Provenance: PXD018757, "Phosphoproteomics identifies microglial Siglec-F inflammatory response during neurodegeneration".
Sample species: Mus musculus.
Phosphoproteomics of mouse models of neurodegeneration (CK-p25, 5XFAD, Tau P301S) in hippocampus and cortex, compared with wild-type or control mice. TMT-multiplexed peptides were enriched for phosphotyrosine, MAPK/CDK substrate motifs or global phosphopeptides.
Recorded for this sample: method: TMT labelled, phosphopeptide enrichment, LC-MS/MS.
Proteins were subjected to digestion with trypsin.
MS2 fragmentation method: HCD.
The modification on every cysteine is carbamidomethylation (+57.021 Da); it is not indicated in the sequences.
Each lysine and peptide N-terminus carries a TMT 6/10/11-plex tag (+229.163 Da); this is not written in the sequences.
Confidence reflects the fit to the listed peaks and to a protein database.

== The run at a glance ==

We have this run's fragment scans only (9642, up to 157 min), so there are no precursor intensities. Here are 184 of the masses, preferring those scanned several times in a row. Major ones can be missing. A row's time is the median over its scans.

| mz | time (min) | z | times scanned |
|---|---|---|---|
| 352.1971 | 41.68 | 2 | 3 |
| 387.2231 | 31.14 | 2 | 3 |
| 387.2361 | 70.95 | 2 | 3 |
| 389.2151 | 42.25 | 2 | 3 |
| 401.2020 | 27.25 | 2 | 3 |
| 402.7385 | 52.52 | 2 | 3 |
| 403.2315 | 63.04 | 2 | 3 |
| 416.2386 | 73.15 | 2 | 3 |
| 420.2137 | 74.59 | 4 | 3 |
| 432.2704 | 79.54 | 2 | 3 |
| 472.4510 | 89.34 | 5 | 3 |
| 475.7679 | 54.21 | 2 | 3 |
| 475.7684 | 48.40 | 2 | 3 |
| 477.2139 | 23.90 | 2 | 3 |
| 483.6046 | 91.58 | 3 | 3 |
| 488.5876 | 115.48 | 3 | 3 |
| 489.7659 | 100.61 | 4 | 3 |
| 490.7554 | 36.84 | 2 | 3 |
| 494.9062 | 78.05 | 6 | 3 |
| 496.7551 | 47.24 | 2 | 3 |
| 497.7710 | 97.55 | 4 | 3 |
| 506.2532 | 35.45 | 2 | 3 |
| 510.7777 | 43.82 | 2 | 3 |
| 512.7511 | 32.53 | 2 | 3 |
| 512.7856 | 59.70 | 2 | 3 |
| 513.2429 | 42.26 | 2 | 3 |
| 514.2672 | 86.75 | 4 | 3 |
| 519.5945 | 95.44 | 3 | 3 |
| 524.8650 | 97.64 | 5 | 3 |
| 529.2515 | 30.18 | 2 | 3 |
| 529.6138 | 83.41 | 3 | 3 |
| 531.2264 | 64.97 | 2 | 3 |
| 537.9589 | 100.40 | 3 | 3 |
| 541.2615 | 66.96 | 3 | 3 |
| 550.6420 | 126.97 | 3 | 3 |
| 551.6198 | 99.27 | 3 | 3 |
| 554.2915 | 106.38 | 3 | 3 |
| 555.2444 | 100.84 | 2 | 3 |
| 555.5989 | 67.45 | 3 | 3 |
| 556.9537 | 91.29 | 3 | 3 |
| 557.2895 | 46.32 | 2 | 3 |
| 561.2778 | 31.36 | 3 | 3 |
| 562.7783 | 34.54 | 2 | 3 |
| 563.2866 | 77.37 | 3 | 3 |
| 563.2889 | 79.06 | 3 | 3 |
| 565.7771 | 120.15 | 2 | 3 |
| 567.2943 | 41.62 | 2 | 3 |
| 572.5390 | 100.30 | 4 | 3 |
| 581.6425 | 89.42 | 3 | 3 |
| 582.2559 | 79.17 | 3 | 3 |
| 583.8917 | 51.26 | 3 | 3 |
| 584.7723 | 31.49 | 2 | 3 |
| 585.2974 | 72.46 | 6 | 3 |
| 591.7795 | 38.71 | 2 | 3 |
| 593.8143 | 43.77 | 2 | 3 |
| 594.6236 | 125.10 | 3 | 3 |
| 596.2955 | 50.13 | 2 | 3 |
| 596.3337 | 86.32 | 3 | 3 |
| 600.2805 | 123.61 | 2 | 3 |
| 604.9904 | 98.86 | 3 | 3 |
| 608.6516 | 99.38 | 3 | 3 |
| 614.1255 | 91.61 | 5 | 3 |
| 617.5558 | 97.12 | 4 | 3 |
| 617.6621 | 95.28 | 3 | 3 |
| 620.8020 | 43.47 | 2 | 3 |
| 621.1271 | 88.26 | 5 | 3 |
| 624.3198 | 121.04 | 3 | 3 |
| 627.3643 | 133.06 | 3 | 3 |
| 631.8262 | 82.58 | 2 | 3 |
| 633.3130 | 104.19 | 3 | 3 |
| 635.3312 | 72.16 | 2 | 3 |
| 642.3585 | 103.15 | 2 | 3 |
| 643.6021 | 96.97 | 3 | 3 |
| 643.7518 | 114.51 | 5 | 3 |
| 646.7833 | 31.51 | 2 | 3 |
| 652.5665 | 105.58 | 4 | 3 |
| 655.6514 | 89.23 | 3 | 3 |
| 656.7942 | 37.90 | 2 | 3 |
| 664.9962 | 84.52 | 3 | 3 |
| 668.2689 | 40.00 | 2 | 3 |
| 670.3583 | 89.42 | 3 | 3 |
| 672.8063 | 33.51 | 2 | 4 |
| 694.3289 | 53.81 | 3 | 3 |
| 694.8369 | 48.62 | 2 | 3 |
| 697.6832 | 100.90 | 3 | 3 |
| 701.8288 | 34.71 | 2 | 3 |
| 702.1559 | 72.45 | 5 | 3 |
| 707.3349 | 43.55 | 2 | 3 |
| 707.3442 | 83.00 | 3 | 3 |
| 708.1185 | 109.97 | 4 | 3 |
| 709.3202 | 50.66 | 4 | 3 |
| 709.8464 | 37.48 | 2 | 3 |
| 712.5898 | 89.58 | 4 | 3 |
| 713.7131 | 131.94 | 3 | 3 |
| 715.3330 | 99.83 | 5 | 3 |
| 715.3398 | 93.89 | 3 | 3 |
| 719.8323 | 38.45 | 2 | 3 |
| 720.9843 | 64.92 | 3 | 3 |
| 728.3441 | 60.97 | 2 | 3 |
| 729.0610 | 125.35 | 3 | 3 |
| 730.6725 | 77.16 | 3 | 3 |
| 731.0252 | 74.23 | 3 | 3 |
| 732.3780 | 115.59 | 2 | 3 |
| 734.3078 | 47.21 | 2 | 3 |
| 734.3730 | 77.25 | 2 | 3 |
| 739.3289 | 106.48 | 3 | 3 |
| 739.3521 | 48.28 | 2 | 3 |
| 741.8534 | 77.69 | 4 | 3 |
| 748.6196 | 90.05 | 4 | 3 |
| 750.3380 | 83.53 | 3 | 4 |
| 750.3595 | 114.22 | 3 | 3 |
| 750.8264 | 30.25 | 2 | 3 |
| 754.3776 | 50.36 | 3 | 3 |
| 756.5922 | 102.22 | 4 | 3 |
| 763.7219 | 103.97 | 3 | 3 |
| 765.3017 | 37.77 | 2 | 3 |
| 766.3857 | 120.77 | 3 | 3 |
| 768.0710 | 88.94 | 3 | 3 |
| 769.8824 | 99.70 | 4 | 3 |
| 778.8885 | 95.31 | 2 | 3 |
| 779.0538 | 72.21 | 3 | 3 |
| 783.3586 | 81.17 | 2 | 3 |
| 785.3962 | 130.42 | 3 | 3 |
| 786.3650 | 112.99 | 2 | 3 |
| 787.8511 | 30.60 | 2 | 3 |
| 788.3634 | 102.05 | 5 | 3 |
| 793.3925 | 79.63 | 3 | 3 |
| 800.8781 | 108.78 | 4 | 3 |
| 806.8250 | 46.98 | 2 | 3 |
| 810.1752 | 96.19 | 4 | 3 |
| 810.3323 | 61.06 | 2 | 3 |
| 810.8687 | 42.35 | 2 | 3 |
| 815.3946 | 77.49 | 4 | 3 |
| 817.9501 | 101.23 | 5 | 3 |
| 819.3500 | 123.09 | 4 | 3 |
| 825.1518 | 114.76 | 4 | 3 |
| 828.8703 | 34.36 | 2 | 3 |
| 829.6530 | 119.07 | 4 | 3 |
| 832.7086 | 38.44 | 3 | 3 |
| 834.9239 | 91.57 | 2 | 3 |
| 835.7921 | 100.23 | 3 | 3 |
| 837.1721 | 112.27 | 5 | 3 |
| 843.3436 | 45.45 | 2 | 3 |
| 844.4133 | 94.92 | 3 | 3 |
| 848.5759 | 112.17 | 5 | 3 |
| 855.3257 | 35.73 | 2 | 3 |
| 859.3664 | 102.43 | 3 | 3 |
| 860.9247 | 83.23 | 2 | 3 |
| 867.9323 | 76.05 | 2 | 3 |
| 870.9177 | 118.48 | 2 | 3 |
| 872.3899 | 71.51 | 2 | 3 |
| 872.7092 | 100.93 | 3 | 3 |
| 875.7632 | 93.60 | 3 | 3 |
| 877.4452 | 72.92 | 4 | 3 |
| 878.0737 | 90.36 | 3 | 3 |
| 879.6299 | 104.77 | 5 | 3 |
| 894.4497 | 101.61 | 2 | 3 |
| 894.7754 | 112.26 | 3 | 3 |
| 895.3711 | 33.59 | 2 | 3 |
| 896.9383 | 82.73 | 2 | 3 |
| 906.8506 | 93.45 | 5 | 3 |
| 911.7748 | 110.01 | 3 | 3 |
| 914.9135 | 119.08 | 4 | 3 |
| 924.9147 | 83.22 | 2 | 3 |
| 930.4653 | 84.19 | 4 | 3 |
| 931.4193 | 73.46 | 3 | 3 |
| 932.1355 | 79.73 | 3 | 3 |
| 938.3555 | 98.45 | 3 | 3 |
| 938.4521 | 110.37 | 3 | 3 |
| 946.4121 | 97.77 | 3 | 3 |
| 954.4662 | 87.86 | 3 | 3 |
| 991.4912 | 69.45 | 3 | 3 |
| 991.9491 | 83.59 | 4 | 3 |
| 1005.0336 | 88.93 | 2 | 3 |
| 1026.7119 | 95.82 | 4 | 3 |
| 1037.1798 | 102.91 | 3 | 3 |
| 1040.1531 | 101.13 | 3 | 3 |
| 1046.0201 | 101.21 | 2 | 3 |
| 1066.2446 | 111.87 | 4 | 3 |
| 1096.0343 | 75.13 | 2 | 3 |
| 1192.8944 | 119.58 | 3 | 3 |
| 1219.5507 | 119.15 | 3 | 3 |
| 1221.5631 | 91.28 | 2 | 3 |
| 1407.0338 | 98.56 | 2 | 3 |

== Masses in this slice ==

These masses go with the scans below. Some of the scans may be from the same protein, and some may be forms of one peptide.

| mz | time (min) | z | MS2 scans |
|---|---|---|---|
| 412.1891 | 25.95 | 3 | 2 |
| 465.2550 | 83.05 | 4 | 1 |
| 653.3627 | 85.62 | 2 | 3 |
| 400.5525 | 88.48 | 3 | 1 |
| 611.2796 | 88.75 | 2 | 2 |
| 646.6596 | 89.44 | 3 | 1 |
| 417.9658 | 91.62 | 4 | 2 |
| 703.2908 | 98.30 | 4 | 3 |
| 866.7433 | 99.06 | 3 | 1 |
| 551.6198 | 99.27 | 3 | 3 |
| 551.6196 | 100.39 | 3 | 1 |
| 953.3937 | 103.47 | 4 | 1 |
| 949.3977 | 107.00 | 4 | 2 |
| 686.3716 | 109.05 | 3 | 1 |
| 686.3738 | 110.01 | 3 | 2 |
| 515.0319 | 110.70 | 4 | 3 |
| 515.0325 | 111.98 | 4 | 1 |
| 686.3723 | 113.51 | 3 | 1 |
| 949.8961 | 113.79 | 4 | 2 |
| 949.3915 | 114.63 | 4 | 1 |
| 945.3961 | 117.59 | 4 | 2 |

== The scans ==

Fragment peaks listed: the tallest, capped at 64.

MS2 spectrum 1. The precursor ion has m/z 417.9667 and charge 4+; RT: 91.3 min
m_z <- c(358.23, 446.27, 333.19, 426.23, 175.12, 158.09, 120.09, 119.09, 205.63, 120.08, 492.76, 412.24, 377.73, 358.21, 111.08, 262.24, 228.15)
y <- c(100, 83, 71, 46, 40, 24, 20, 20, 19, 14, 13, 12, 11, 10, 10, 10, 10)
Peptide: QPPM[Oxidation]FS[Phospho]PLISAR
Confidence in the match: 0.90
Source protein: Intersectin-2 (Itsn2, Q9Z0R6)
Labelled peaks: b1+ at 358.23, y4+ at 446.27, y3+ at 333.19, y1+ at 175.12, y1-NH3+ at 158.09, imm(F) at 120.08, y2-H2O+ at 228.15

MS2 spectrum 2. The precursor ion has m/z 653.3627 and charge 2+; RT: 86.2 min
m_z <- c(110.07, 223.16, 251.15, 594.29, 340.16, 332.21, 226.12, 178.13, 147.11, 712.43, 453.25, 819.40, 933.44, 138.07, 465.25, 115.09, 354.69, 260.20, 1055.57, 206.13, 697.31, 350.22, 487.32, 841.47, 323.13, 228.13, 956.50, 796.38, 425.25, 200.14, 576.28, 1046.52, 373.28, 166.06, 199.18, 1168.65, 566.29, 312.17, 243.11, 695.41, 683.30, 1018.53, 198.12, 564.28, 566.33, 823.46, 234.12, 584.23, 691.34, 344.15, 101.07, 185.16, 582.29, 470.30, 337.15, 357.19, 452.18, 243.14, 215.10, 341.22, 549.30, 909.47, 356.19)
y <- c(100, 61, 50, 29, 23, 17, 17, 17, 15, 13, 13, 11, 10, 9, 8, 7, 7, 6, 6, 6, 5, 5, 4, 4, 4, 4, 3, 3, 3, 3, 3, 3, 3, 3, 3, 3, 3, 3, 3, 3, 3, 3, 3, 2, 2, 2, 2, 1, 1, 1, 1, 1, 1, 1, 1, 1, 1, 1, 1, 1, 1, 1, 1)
Peptide: no reliable match

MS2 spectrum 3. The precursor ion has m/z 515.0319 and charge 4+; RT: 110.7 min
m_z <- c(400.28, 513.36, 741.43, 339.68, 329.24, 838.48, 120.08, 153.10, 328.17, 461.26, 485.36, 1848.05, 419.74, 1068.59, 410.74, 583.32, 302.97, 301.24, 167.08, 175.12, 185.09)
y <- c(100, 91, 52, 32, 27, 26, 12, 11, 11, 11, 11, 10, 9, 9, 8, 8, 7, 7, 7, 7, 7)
Peptide: VAIPPSPFT[Phospho]PPELNLR
Confidence in the match: 0.95
Source protein: Family with sequence similarity 217, member B (Fam217b, A2AJW5)
Labelled peaks: b2+ at 400.28, b3+ at 513.36, y6+ at 741.43, b1+ at 329.24, y7+ at 838.48, imm(F) at 120.08, y8-H3PO4++ at 461.26, a3+ at 485.36, y7++ at 419.74, y9-H3PO4+ at 1068.59, y7-H2O++ at 410.74, y10-H3PO4++ at 583.32, a1+ at 301.24, int(PS-H2O) at 167.08, y1+ at 175.12, int(PS) at 185.09

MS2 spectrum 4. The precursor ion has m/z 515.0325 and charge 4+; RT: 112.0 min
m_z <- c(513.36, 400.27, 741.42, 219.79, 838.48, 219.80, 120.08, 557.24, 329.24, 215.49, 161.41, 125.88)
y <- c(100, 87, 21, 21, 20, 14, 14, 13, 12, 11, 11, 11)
Same precursor as scan 3. A modification may sit on another residue here, which would move the fragments between the two sites. Shared peaks include scan 3's b1+, b2+, b3+, y6+ and y7+.
Peptide: VAIPPS[Phospho]PFTPPELNLR
Confidence in the match: 0.55
Lower-ranked matches: VAIPPSPFT[Phospho]PPELNLR (0.35)
Source protein: Family with sequence similarity 217, member B (Fam217b, A2AJW5)
Labelled peaks for the leading candidate: b3+ at 513.36, b2+ at 400.27, y6+ at 741.42, y7+ at 838.48, imm(F) at 120.08, b1+ at 329.24

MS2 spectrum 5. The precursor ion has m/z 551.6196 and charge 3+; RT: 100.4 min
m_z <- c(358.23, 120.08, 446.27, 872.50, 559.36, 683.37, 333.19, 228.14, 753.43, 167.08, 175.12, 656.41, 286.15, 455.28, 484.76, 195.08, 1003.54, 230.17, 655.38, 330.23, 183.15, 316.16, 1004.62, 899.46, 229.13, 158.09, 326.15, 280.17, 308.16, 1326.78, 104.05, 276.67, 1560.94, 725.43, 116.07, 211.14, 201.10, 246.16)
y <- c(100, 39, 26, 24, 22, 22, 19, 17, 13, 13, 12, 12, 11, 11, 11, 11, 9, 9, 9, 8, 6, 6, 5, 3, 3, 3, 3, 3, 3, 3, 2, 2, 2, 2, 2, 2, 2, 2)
Relative to scan 1, the neutral mass is about 16.00 Da lighter. Shared peaks include that scan's b1+, y1+, y3+ and y4+.
Peptide: QPPMFS[Phospho]PLISAR
Confidence in the match: 0.99
Source protein: Intersectin-2 (Itsn2, Q9Z0R6)
Labelled peaks: b1+ at 358.23, imm(F) at 120.08, y4+ at 446.27, y8-H3PO4+ at 872.50, y5+ at 559.36, b4+ at 683.37, y3+ at 333.19, y2-H2O+ at 228.14, y1+ at 175.12, y6+ at 656.41, b2+ at 455.28, y9-H3PO4+ at 1003.54, tag ion at 230.17, a4+ at 655.38, a1+ at 330.23, int(PL-CO) at 183.15, y3-NH3+ at 316.16, b6-H3PO4+ at 899.46, y2-NH3+ at 229.13, y1-NH3+ at 158.09, int(PPM) at 326.15, imm(M) at 104.05, y7-H3PO4+ at 725.43, int(PL) at 211.14, y2+ at 246.16

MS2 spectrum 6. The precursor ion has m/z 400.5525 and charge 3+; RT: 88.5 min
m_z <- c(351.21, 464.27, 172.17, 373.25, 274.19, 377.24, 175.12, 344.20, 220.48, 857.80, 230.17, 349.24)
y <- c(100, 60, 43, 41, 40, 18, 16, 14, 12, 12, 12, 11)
Peptide: FSVS[Phospho]PVVR
Confidence in the match: 0.99
Source protein: Elongation factor 2 (Eef2, P58252)
Labelled peaks: b2+ at 464.27, y3+ at 373.25, y2+ at 274.19, b1+ at 377.24, y1+ at 175.12, tag ion at 230.17, a1+ at 349.24

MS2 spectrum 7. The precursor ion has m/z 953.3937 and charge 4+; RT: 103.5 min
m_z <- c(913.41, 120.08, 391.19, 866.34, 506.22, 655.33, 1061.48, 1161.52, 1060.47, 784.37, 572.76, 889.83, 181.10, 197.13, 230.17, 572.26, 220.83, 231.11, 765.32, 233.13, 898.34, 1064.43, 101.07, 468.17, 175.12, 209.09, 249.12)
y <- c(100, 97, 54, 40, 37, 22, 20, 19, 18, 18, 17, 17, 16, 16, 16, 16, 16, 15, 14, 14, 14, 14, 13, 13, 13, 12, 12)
Peptide: YFDEEFTAQM[Oxidation]ITIT[Phospho]PPDQDDSM[Oxidation]ECVDSER
Confidence in the match: 0.65
Lower-ranked matches: YFDEEFTAQM[Oxidation]IT[Phospho]ITPPDQDDSM[Oxidation]ECVDSER (0.15); none of these (0.20)
Source protein: RAC-alpha serine/threonine-protein kinase (Akt1, P31750), if the peptide is right
Labelled peaks for the leading candidate: b5+ at 913.41, imm(F) at 120.08, y3+ at 391.19, y15-CH4SO++ at 866.34, y4+ at 506.22, b3+ at 655.33, b6+ isotope at 1061.48, b7+ at 1161.52, b6+ at 1060.47, b4+ at 784.37, y15-NH3++ at 889.83, tag ion at 230.17, int(FT-H2O) at 231.11, y6+ at 765.32, y15++ at 898.34, y9-CH4SO+ at 1064.43, imm(Q) at 101.07, y1+ at 175.12, int(FT) at 249.12

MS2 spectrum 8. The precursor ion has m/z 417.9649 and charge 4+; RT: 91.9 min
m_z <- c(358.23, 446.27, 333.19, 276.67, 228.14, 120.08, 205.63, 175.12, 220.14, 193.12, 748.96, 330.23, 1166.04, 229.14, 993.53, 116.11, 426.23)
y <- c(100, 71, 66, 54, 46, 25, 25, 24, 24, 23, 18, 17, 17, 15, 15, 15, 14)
The same precursor as scan 1. Shared peaks include that scan's b1+, y1+, y3+ and y4+.
Peptide: QPPM[Oxidation]FS[Phospho]PLISAR
Confidence in the match: 0.90
Source protein: Intersectin-2 (Itsn2, Q9Z0R6)
Labelled peaks: b1+ at 358.23, y4+ at 446.27, y3+ at 333.19, y2-H2O+ at 228.14, imm(F) at 120.08, y1+ at 175.12, a1+ at 330.23

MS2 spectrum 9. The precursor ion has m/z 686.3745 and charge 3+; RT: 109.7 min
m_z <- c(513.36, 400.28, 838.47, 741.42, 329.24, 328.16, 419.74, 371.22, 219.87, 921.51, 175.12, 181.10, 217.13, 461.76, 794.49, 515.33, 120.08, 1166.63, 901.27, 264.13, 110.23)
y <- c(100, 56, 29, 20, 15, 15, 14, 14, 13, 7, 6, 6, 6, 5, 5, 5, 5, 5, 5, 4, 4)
The same neutral mass as scan 3, at another charge. The peaks in common include scan 3's b1+, b2+, b3+, y1+, y6+, y7+ and y7++.
Peptide: VAIPPSPFT[Phospho]PPELNLR
Confidence in the match: 0.95
Source protein: Family with sequence similarity 217, member B (Fam217b, A2AJW5)
Labelled peaks: b3+ at 513.36, b2+ at 400.28, y7+ at 838.47, y6+ at 741.42, b1+ at 329.24, y7++ at 419.74, y6++ at 371.22, y8-H3PO4+ at 921.51, y1+ at 175.12, b6+ at 794.49, y4+ at 515.33, imm(F) at 120.08

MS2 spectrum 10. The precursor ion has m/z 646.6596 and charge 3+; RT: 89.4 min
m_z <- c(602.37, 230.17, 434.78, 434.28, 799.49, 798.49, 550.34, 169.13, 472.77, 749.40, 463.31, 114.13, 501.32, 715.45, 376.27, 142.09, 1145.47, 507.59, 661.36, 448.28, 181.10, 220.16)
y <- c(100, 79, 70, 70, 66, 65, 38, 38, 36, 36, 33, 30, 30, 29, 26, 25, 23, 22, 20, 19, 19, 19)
Peptide: GLTTLT[Phospho]PVS[Phospho]ESSK
Confidence in the match: 0.98
Source protein: Sodium- and chloride-dependent creatine transporter 1 (Slc6a8, Q8VBW1)
Labelled peaks: b4+ at 602.37, tag ion at 230.17, b6-H3PO4+ isotope at 799.49, b6-H3PO4+ at 798.49, y3+ at 550.34, y7-H3PO4++ at 472.77, y2+ at 463.31, b3+ at 501.32, b5+ at 715.45, y1+ at 376.27

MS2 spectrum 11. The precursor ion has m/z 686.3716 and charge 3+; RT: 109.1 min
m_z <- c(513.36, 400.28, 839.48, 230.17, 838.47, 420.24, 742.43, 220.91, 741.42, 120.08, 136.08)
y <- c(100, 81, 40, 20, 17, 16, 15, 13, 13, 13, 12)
Same neutral mass as scan 3, in a different charge state, but 2 min earlier. A modification may sit on another residue here, which would move the fragments between the two sites. The peaks in common include that scan's b2+, b3+, y6+ and y7+.
Peptide: VAIPPS[Phospho]PFTPPELNLR
Confidence in the match: 0.55
Lower-ranked matches: VAIPPSPFT[Phospho]PPELNLR (0.30)
Source protein: Family with sequence similarity 217, member B (Fam217b, A2AJW5)
Labelled peaks for the leading candidate: b3+ at 513.36, b2+ at 400.28, tag ion at 230.17, y7+ at 838.47, y6+ at 741.42, imm(F) at 120.08

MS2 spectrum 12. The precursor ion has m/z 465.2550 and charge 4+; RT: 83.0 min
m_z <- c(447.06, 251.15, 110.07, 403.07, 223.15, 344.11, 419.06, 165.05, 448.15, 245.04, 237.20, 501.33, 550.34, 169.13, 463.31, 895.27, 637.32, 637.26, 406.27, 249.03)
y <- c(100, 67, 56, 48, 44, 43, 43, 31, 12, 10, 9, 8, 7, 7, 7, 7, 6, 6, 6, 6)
Peptide: GLTT[Phospho]LTPVSESSK
Confidence in the match: 0.35
Lower-ranked matches: GLTTLT[Phospho]PVSESSK (0.30); GLTTLTPVS[Phospho]ESSK (0.10); GLT[Phospho]TLTPVSESSK (0.05); none of these (0.20)
Source protein: Sodium- and chloride-dependent creatine transporter 1 (Slc6a8, Q8VBW1)
Labelled peaks for the leading candidate: y2-H2O++ at 223.15, b3+ at 501.33, y3+ at 550.34, y2+ at 463.31

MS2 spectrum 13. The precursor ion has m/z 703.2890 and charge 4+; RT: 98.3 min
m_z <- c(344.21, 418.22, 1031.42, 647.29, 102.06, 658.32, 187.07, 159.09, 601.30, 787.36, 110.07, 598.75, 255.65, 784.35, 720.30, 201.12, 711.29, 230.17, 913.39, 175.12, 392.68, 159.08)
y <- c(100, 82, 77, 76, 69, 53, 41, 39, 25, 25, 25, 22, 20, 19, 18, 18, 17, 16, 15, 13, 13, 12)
Peptide: NPCGEEDLEGWS[Phospho]DVEHGGDGWR
Confidence in the match: 0.99
Source protein: F-box only protein 2 (Fbxo2, Q80UW2)
Labelled peaks: b1+ at 344.21, y3+ at 418.22, b7+ at 1031.42, y6+ at 647.29, imm(E) at 102.06, b4+ at 658.32, int(GE) at 187.07, imm(W) at 159.09, b3+ at 601.30, b5+ at 787.36, imm(H) at 110.07, y11-H3PO4++ at 598.75, y7+ at 784.35, y13-H3PO4++ at 720.30, tag ion at 230.17, y8+ at 913.39, y1+ at 175.12, y7++ at 392.68, int(GE-CO) at 159.08

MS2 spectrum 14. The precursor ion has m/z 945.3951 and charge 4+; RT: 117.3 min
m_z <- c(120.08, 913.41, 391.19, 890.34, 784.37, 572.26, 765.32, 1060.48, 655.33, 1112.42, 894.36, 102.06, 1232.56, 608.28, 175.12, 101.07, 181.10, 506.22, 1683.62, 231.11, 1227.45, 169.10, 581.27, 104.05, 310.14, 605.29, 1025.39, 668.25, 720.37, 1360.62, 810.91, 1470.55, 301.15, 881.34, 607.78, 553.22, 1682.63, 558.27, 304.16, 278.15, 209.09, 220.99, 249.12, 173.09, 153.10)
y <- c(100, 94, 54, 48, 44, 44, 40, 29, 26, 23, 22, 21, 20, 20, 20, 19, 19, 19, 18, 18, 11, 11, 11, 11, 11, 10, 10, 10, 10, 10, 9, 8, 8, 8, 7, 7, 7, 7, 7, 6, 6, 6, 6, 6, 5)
Peptide: YFDEEFTAQMITIT[Phospho]PPDQDDSMECVDSER
Confidence in the match: 0.65
Lower-ranked matches: YFDEEFTAQMIT[Phospho]ITPPDQDDSMECVDSER (0.30)
Source protein: RAC-alpha serine/threonine-protein kinase (Akt1, P31750)
Labelled peaks for the leading candidate: imm(F) at 120.08, b5+ at 913.41, y3+ at 391.19, y15++ at 890.34, b4+ at 784.37, y6+ at 765.32, b6+ at 1060.48, b3+ at 655.33, y9+ at 1112.42, y7+ at 894.36, imm(E) at 102.06, b8+ at 1232.56, y1+ at 175.12, imm(Q) at 101.07, y4+ at 506.22, int(FT-H2O) at 231.11, y10+ at 1227.45, imm(M) at 104.05, int(PPD) at 310.14, y5+ at 605.29, y8+ at 1025.39, int(PPDQDD) at 668.25, b9+ at 1360.62, y12+ at 1470.55, int(TAQ) at 301.15, y15-H2O++ at 881.34, int(PPDQD) at 553.22, y14+ at 1682.63, y2+ at 304.16, int(FT) at 249.12, int(TA) at 173.09

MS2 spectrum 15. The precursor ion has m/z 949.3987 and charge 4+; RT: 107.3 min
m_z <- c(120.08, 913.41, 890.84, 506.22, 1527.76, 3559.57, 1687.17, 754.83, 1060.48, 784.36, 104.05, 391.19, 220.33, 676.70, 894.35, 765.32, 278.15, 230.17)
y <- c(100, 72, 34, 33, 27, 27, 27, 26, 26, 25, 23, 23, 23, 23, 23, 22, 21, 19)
Peptide: YFDEEFTAQM[Oxidation]ITIT[Phospho]PPDQDDSMECVDSER
Confidence in the match: 0.45
Lower-ranked matches: YFDEEFTAQM[Oxidation]ITITPPDQDDS[Phospho]MECVDSER (0.20); YFDEEFTAQM[Oxidation]IT[Phospho]ITPPDQDDSMECVDSER (0.10); YFDEEFT[Phospho]AQM[Oxidation]ITITPPDQDDSMECVDSER (0.05); none of these (0.20)
Source protein: RAC-alpha serine/threonine-protein kinase (Akt1, P31750)
Labelled peaks for the leading candidate: imm(F) at 120.08, b5+ at 913.41, y4+ at 506.22, b6+ at 1060.48, b4+ at 784.36, imm(M) at 104.05, y3+ at 391.19, y7+ at 894.35, y6+ at 765.32, tag ion at 230.17

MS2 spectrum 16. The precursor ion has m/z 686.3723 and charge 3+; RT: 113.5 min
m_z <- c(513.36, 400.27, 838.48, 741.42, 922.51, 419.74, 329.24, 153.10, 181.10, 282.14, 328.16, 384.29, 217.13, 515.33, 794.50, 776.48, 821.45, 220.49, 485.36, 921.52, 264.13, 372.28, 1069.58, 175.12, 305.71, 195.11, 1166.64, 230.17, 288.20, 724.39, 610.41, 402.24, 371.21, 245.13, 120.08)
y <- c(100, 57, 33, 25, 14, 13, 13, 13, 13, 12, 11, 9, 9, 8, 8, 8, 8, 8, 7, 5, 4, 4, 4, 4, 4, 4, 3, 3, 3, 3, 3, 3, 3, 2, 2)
Same neutral mass as scan 3, in a different charge state, but 3 min later. Shared peaks include that scan's b1+, b2+, b3+, y1+, y6+, y7+ and y7++.
Peptide: VAIPPSPFT[Phospho]PPELNLR
Confidence in the match: 0.95
Source protein: Family with sequence similarity 217, member B (Fam217b, A2AJW5)
Labelled peaks: b3+ at 513.36, b2+ at 400.27, y7+ at 838.48, y6+ at 741.42, y7++ at 419.74, b1+ at 329.24, int(PPS) at 282.14, int(PF-CO) at 217.13, y4+ at 515.33, b6+ at 794.50, b6-H2O+ at 776.48, y7-NH3+ at 821.45, a3+ at 485.36, y8-H3PO4+ at 921.52, int(PPS-H2O) at 264.13, a2+ at 372.28, y1+ at 175.12, int(PP) at 195.11, tag ion at 230.17, y2+ at 288.20, y6-NH3+ at 724.39, b4+ at 610.41, y3+ at 402.24, y6++ at 371.21, int(PF) at 245.13, imm(F) at 120.08

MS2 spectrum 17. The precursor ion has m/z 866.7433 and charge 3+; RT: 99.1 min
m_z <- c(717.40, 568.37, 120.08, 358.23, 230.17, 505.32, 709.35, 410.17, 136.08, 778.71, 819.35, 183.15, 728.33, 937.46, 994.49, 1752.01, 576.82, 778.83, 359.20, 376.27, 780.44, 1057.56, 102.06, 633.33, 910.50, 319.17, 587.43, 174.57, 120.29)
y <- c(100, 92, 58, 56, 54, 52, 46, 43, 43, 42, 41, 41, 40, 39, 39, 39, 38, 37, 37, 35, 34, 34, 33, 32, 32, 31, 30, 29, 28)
Peptide: CTAFLDGVSEYEVT[Phospho]PDEK
Confidence in the match: 0.60
Lower-ranked matches: CTAFLDGVS[Phospho]EYEVTPDEK (0.15); CTAFLDGVSEY[Phospho]EVTPDEK (0.10)
Source protein: G protein-coupled receptor kinase 6 (Grk6, O70293)
Labelled peaks for the leading candidate: y4+ at 717.40, imm(F) at 120.08, tag ion at 230.17, y2+ at 505.32, b4+ at 709.35, imm(Y) at 136.08, b6+ at 937.46, b7+ at 994.49, y4++ at 359.20, y1+ at 376.27, imm(E) at 102.06

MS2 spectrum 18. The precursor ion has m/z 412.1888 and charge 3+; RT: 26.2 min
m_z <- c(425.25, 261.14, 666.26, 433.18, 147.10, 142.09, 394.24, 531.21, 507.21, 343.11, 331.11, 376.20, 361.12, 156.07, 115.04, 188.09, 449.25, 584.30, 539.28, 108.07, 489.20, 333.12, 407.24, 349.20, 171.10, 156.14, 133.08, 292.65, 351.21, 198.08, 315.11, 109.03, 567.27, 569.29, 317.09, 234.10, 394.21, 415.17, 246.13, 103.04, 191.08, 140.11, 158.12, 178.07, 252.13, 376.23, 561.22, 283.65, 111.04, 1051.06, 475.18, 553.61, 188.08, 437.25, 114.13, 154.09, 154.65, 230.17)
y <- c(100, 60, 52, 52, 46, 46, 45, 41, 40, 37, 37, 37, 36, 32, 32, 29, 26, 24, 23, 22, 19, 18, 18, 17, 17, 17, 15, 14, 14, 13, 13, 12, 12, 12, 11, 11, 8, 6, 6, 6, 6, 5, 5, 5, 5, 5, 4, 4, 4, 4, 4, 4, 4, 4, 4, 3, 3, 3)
Peptide: no confident match

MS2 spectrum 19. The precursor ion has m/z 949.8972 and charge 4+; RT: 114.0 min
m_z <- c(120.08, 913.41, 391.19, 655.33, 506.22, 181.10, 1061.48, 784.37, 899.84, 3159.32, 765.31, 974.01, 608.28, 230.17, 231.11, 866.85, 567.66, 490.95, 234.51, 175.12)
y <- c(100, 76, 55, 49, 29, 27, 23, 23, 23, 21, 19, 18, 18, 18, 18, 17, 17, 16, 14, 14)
Peptide: YFDEEFTAQM[Oxidation]ITIT[Phospho]PPDQDDSMECVDSER isolated at M+2
Confidence in the match: 0.30
Lower-ranked matches: YFDEEFT[Phospho]AQMITITPPDQDDSM[Oxidation]ECVDSER isolated at M+2 (0.20); YFDEEFTAQM[Oxidation]ITITPPDQDDS[Phospho]MECVDSER isolated at M+2 (0.20); YFDEEFT[Phospho]AQM[Oxidation]ITITPPDQDDSMECVDSER isolated at M+2 (0.10); none of these (0.20)
Source protein: RAC-alpha serine/threonine-protein kinase (Akt1, P31750)
Labelled peaks for the leading candidate: imm(F) at 120.08, b5+ at 913.41, y3+ at 391.19, b3+ at 655.33, y4+ at 506.22, b4+ at 784.37, y6+ at 765.31, tag ion at 230.17, y1+ at 175.12

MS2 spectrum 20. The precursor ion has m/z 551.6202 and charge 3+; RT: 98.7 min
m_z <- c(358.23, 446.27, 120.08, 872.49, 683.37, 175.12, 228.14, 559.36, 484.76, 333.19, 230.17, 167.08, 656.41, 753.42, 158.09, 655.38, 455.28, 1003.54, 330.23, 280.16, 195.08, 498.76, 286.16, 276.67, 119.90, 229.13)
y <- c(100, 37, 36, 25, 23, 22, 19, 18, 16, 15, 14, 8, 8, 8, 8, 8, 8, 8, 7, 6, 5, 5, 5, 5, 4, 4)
Same precursor as scan 5, but 2 min earlier. Recurring here: scan 5's b1+, b2+, b4+, y1+, y3+, y4+, y5+ and y6+.
Peptide: QPPMFS[Phospho]PLISAR
Confidence in the match: 0.99
Source protein: Intersectin-2 (Itsn2, Q9Z0R6)
Labelled peaks: b1+ at 358.23, y4+ at 446.27, imm(F) at 120.08, y8-H3PO4+ at 872.49, b4+ at 683.37, y1+ at 175.12, y2-H2O+ at 228.14, y5+ at 559.36, y3+ at 333.19, tag ion at 230.17, y6+ at 656.41, y1-NH3+ at 158.09, a4+ at 655.38, b2+ at 455.28, y9-H3PO4+ at 1003.54, a1+ at 330.23, y2-NH3+ at 229.13

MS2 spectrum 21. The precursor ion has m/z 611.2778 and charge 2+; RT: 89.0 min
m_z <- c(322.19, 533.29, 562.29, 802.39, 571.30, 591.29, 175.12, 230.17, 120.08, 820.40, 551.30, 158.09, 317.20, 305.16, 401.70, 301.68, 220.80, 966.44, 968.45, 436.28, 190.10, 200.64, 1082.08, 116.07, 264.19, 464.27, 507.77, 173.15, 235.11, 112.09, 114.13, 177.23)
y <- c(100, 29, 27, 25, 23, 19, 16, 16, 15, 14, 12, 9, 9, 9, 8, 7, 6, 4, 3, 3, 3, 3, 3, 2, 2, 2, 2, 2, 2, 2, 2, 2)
Peptide: SFS[Phospho]PGDFR
Confidence in the match: 0.99
Source protein: Aftiphilin (Aftph, Q80WT5)
Labelled peaks: y2+ at 322.19, b3-H3PO4+ at 533.29, precursor-H3PO4++ at 562.29, b6-H3PO4+ at 802.39, y5+ at 591.29, y1+ at 175.12, tag ion at 230.17, imm(F) at 120.08, y1-NH3+ at 158.09, b1+ at 317.20, y2-NH3+ at 305.16, a2+ at 436.28, b2+ at 464.27, imm(R-NH3) at 112.09

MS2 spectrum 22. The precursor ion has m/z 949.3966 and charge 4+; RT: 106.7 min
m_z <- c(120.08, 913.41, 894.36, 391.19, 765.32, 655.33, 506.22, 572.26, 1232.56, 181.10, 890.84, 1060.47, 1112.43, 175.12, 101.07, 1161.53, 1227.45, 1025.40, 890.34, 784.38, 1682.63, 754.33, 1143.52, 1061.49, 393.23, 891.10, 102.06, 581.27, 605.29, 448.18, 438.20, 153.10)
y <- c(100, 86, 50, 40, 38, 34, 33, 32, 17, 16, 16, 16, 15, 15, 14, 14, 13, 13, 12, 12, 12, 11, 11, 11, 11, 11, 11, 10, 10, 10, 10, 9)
Peptide: YFDEEFTAQM[Oxidation]ITIT[Phospho]PPDQDDSMECVDSER
Confidence in the match: 0.80
Lower-ranked matches: YFDEEFTAQM[Oxidation]IT[Phospho]ITPPDQDDSMECVDSER (0.20)
Source protein: RAC-alpha serine/threonine-protein kinase (Akt1, P31750)
Labelled peaks for the leading candidate: imm(F) at 120.08, b5+ at 913.41, y7+ at 894.36, y3+ at 391.19, y6+ at 765.32, b3+ at 655.33, y4+ at 506.22, b8+ at 1232.56, y15++ isotope at 890.84, b6+ at 1060.47, y9+ at 1112.43, y1+ at 175.12, imm(Q) at 101.07, b7+ at 1161.53, y10+ at 1227.45, y8+ at 1025.40, y15++ at 890.34, b4+ at 784.38, y14+ at 1682.63, b7-H2O+ at 1143.52, b1+ at 393.23, imm(E) at 102.06, y5+ at 605.29, int(TAQM[Oxidation]) at 448.18, int(PPDQ) at 438.20

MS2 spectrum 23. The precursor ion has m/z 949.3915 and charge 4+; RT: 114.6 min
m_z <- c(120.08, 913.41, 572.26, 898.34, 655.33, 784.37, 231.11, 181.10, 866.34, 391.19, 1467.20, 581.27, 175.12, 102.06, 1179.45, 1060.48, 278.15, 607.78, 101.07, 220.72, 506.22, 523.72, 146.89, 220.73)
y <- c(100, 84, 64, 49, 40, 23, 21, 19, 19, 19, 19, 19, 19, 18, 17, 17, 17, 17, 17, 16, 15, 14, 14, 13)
Peptide: YFDEEFTAQMITIT[Phospho]PPDQDDSM[Oxidation]ECVDSER
Confidence in the match: 0.50
Lower-ranked matches: YFDEEFT[Phospho]AQMITITPPDQDDSM[Oxidation]ECVDSER (0.20); YFDEEFTAQMIT[Phospho]ITPPDQDDSM[Oxidation]ECVDSER (0.15)
Source protein: RAC-alpha serine/threonine-protein kinase (Akt1, P31750)
Labelled peaks for the leading candidate: imm(F) at 120.08, b5+ at 913.41, y15++ at 898.34, b3+ at 655.33, b4+ at 784.37, y15-CH4SO++ at 866.34, y3+ at 391.19, y1+ at 175.12, imm(E) at 102.06, y10-CH4SO+ at 1179.45, b6+ at 1060.48, imm(Q) at 101.07, y4+ at 506.22

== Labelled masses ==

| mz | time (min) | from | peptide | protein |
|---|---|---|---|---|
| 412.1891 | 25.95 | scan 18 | unassigned | - |
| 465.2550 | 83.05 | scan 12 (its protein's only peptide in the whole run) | GLTT[Phospho]LTPVSESSK (site uncertain) | Slc6a8 (rests on one peptide) |
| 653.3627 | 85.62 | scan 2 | unassigned | - |
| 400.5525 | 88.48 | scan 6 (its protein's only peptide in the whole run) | FSVS[Phospho]PVVR | Eef2 (rests on one peptide) |
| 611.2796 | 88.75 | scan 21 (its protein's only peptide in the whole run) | SFS[Phospho]PGDFR | Aftph (rests on one peptide) |
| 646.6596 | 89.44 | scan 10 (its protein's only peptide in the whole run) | GLTTLT[Phospho]PVS[Phospho]ESSK | Slc6a8 (rests on one peptide) |
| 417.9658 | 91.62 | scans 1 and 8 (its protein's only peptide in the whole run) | QPPM[Oxidation]FS[Phospho]PLISAR | Itsn2 (rests on one peptide) |
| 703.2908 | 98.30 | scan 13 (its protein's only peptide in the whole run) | NPCGEEDLEGWS[Phospho]DVEHGGDGWR | Fbxo2 (rests on one peptide) |
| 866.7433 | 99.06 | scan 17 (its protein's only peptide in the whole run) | CTAFLDGVSEYEVT[Phospho]PDEK (site uncertain) | Grk6 (rests on one peptide) |
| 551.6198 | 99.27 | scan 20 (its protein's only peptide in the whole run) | QPPMFS[Phospho]PLISAR | Itsn2 (rests on one peptide) |
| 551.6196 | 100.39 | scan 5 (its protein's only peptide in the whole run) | QPPMFS[Phospho]PLISAR | Itsn2 (rests on one peptide) |
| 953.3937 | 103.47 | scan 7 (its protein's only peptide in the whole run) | YFDEEFTAQM[Oxidation]ITIT[Phospho]PPDQDDSM[Oxidation]ECVDSER (uncertain) | Akt1, if the peptide is right (rests on one peptide) |
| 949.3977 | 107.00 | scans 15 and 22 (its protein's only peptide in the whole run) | YFDEEFTAQM[Oxidation]ITIT[Phospho]PPDQDDSMECVDSER (site uncertain) | Akt1 (rests on one peptide) |
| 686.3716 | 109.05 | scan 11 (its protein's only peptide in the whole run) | VAIPPS[Phospho]PFTPPELNLR (site uncertain) | Fam217b (rests on one peptide) |
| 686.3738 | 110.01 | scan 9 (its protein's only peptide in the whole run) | VAIPPSPFT[Phospho]PPELNLR | Fam217b (rests on one peptide) |
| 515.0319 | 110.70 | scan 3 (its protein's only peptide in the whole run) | VAIPPSPFT[Phospho]PPELNLR | Fam217b (rests on one peptide) |
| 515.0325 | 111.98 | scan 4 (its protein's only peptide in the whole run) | VAIPPS[Phospho]PFTPPELNLR (site uncertain) | Fam217b (rests on one peptide) |
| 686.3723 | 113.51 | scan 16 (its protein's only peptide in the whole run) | VAIPPSPFT[Phospho]PPELNLR | Fam217b (rests on one peptide) |
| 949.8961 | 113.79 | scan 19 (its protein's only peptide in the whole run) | YFDEEFTAQM[Oxidation]ITIT[Phospho]PPDQDDSMECVDSER isolated at M+2 (site uncertain) | Akt1 (rests on one peptide) |
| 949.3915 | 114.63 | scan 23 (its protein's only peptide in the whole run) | YFDEEFTAQMITIT[Phospho]PPDQDDSM[Oxidation]ECVDSER (site uncertain) | Akt1 (rests on one peptide) |
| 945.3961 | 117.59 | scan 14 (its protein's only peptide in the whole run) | YFDEEFTAQMITIT[Phospho]PPDQDDSMECVDSER (site uncertain) | Akt1 (rests on one peptide) |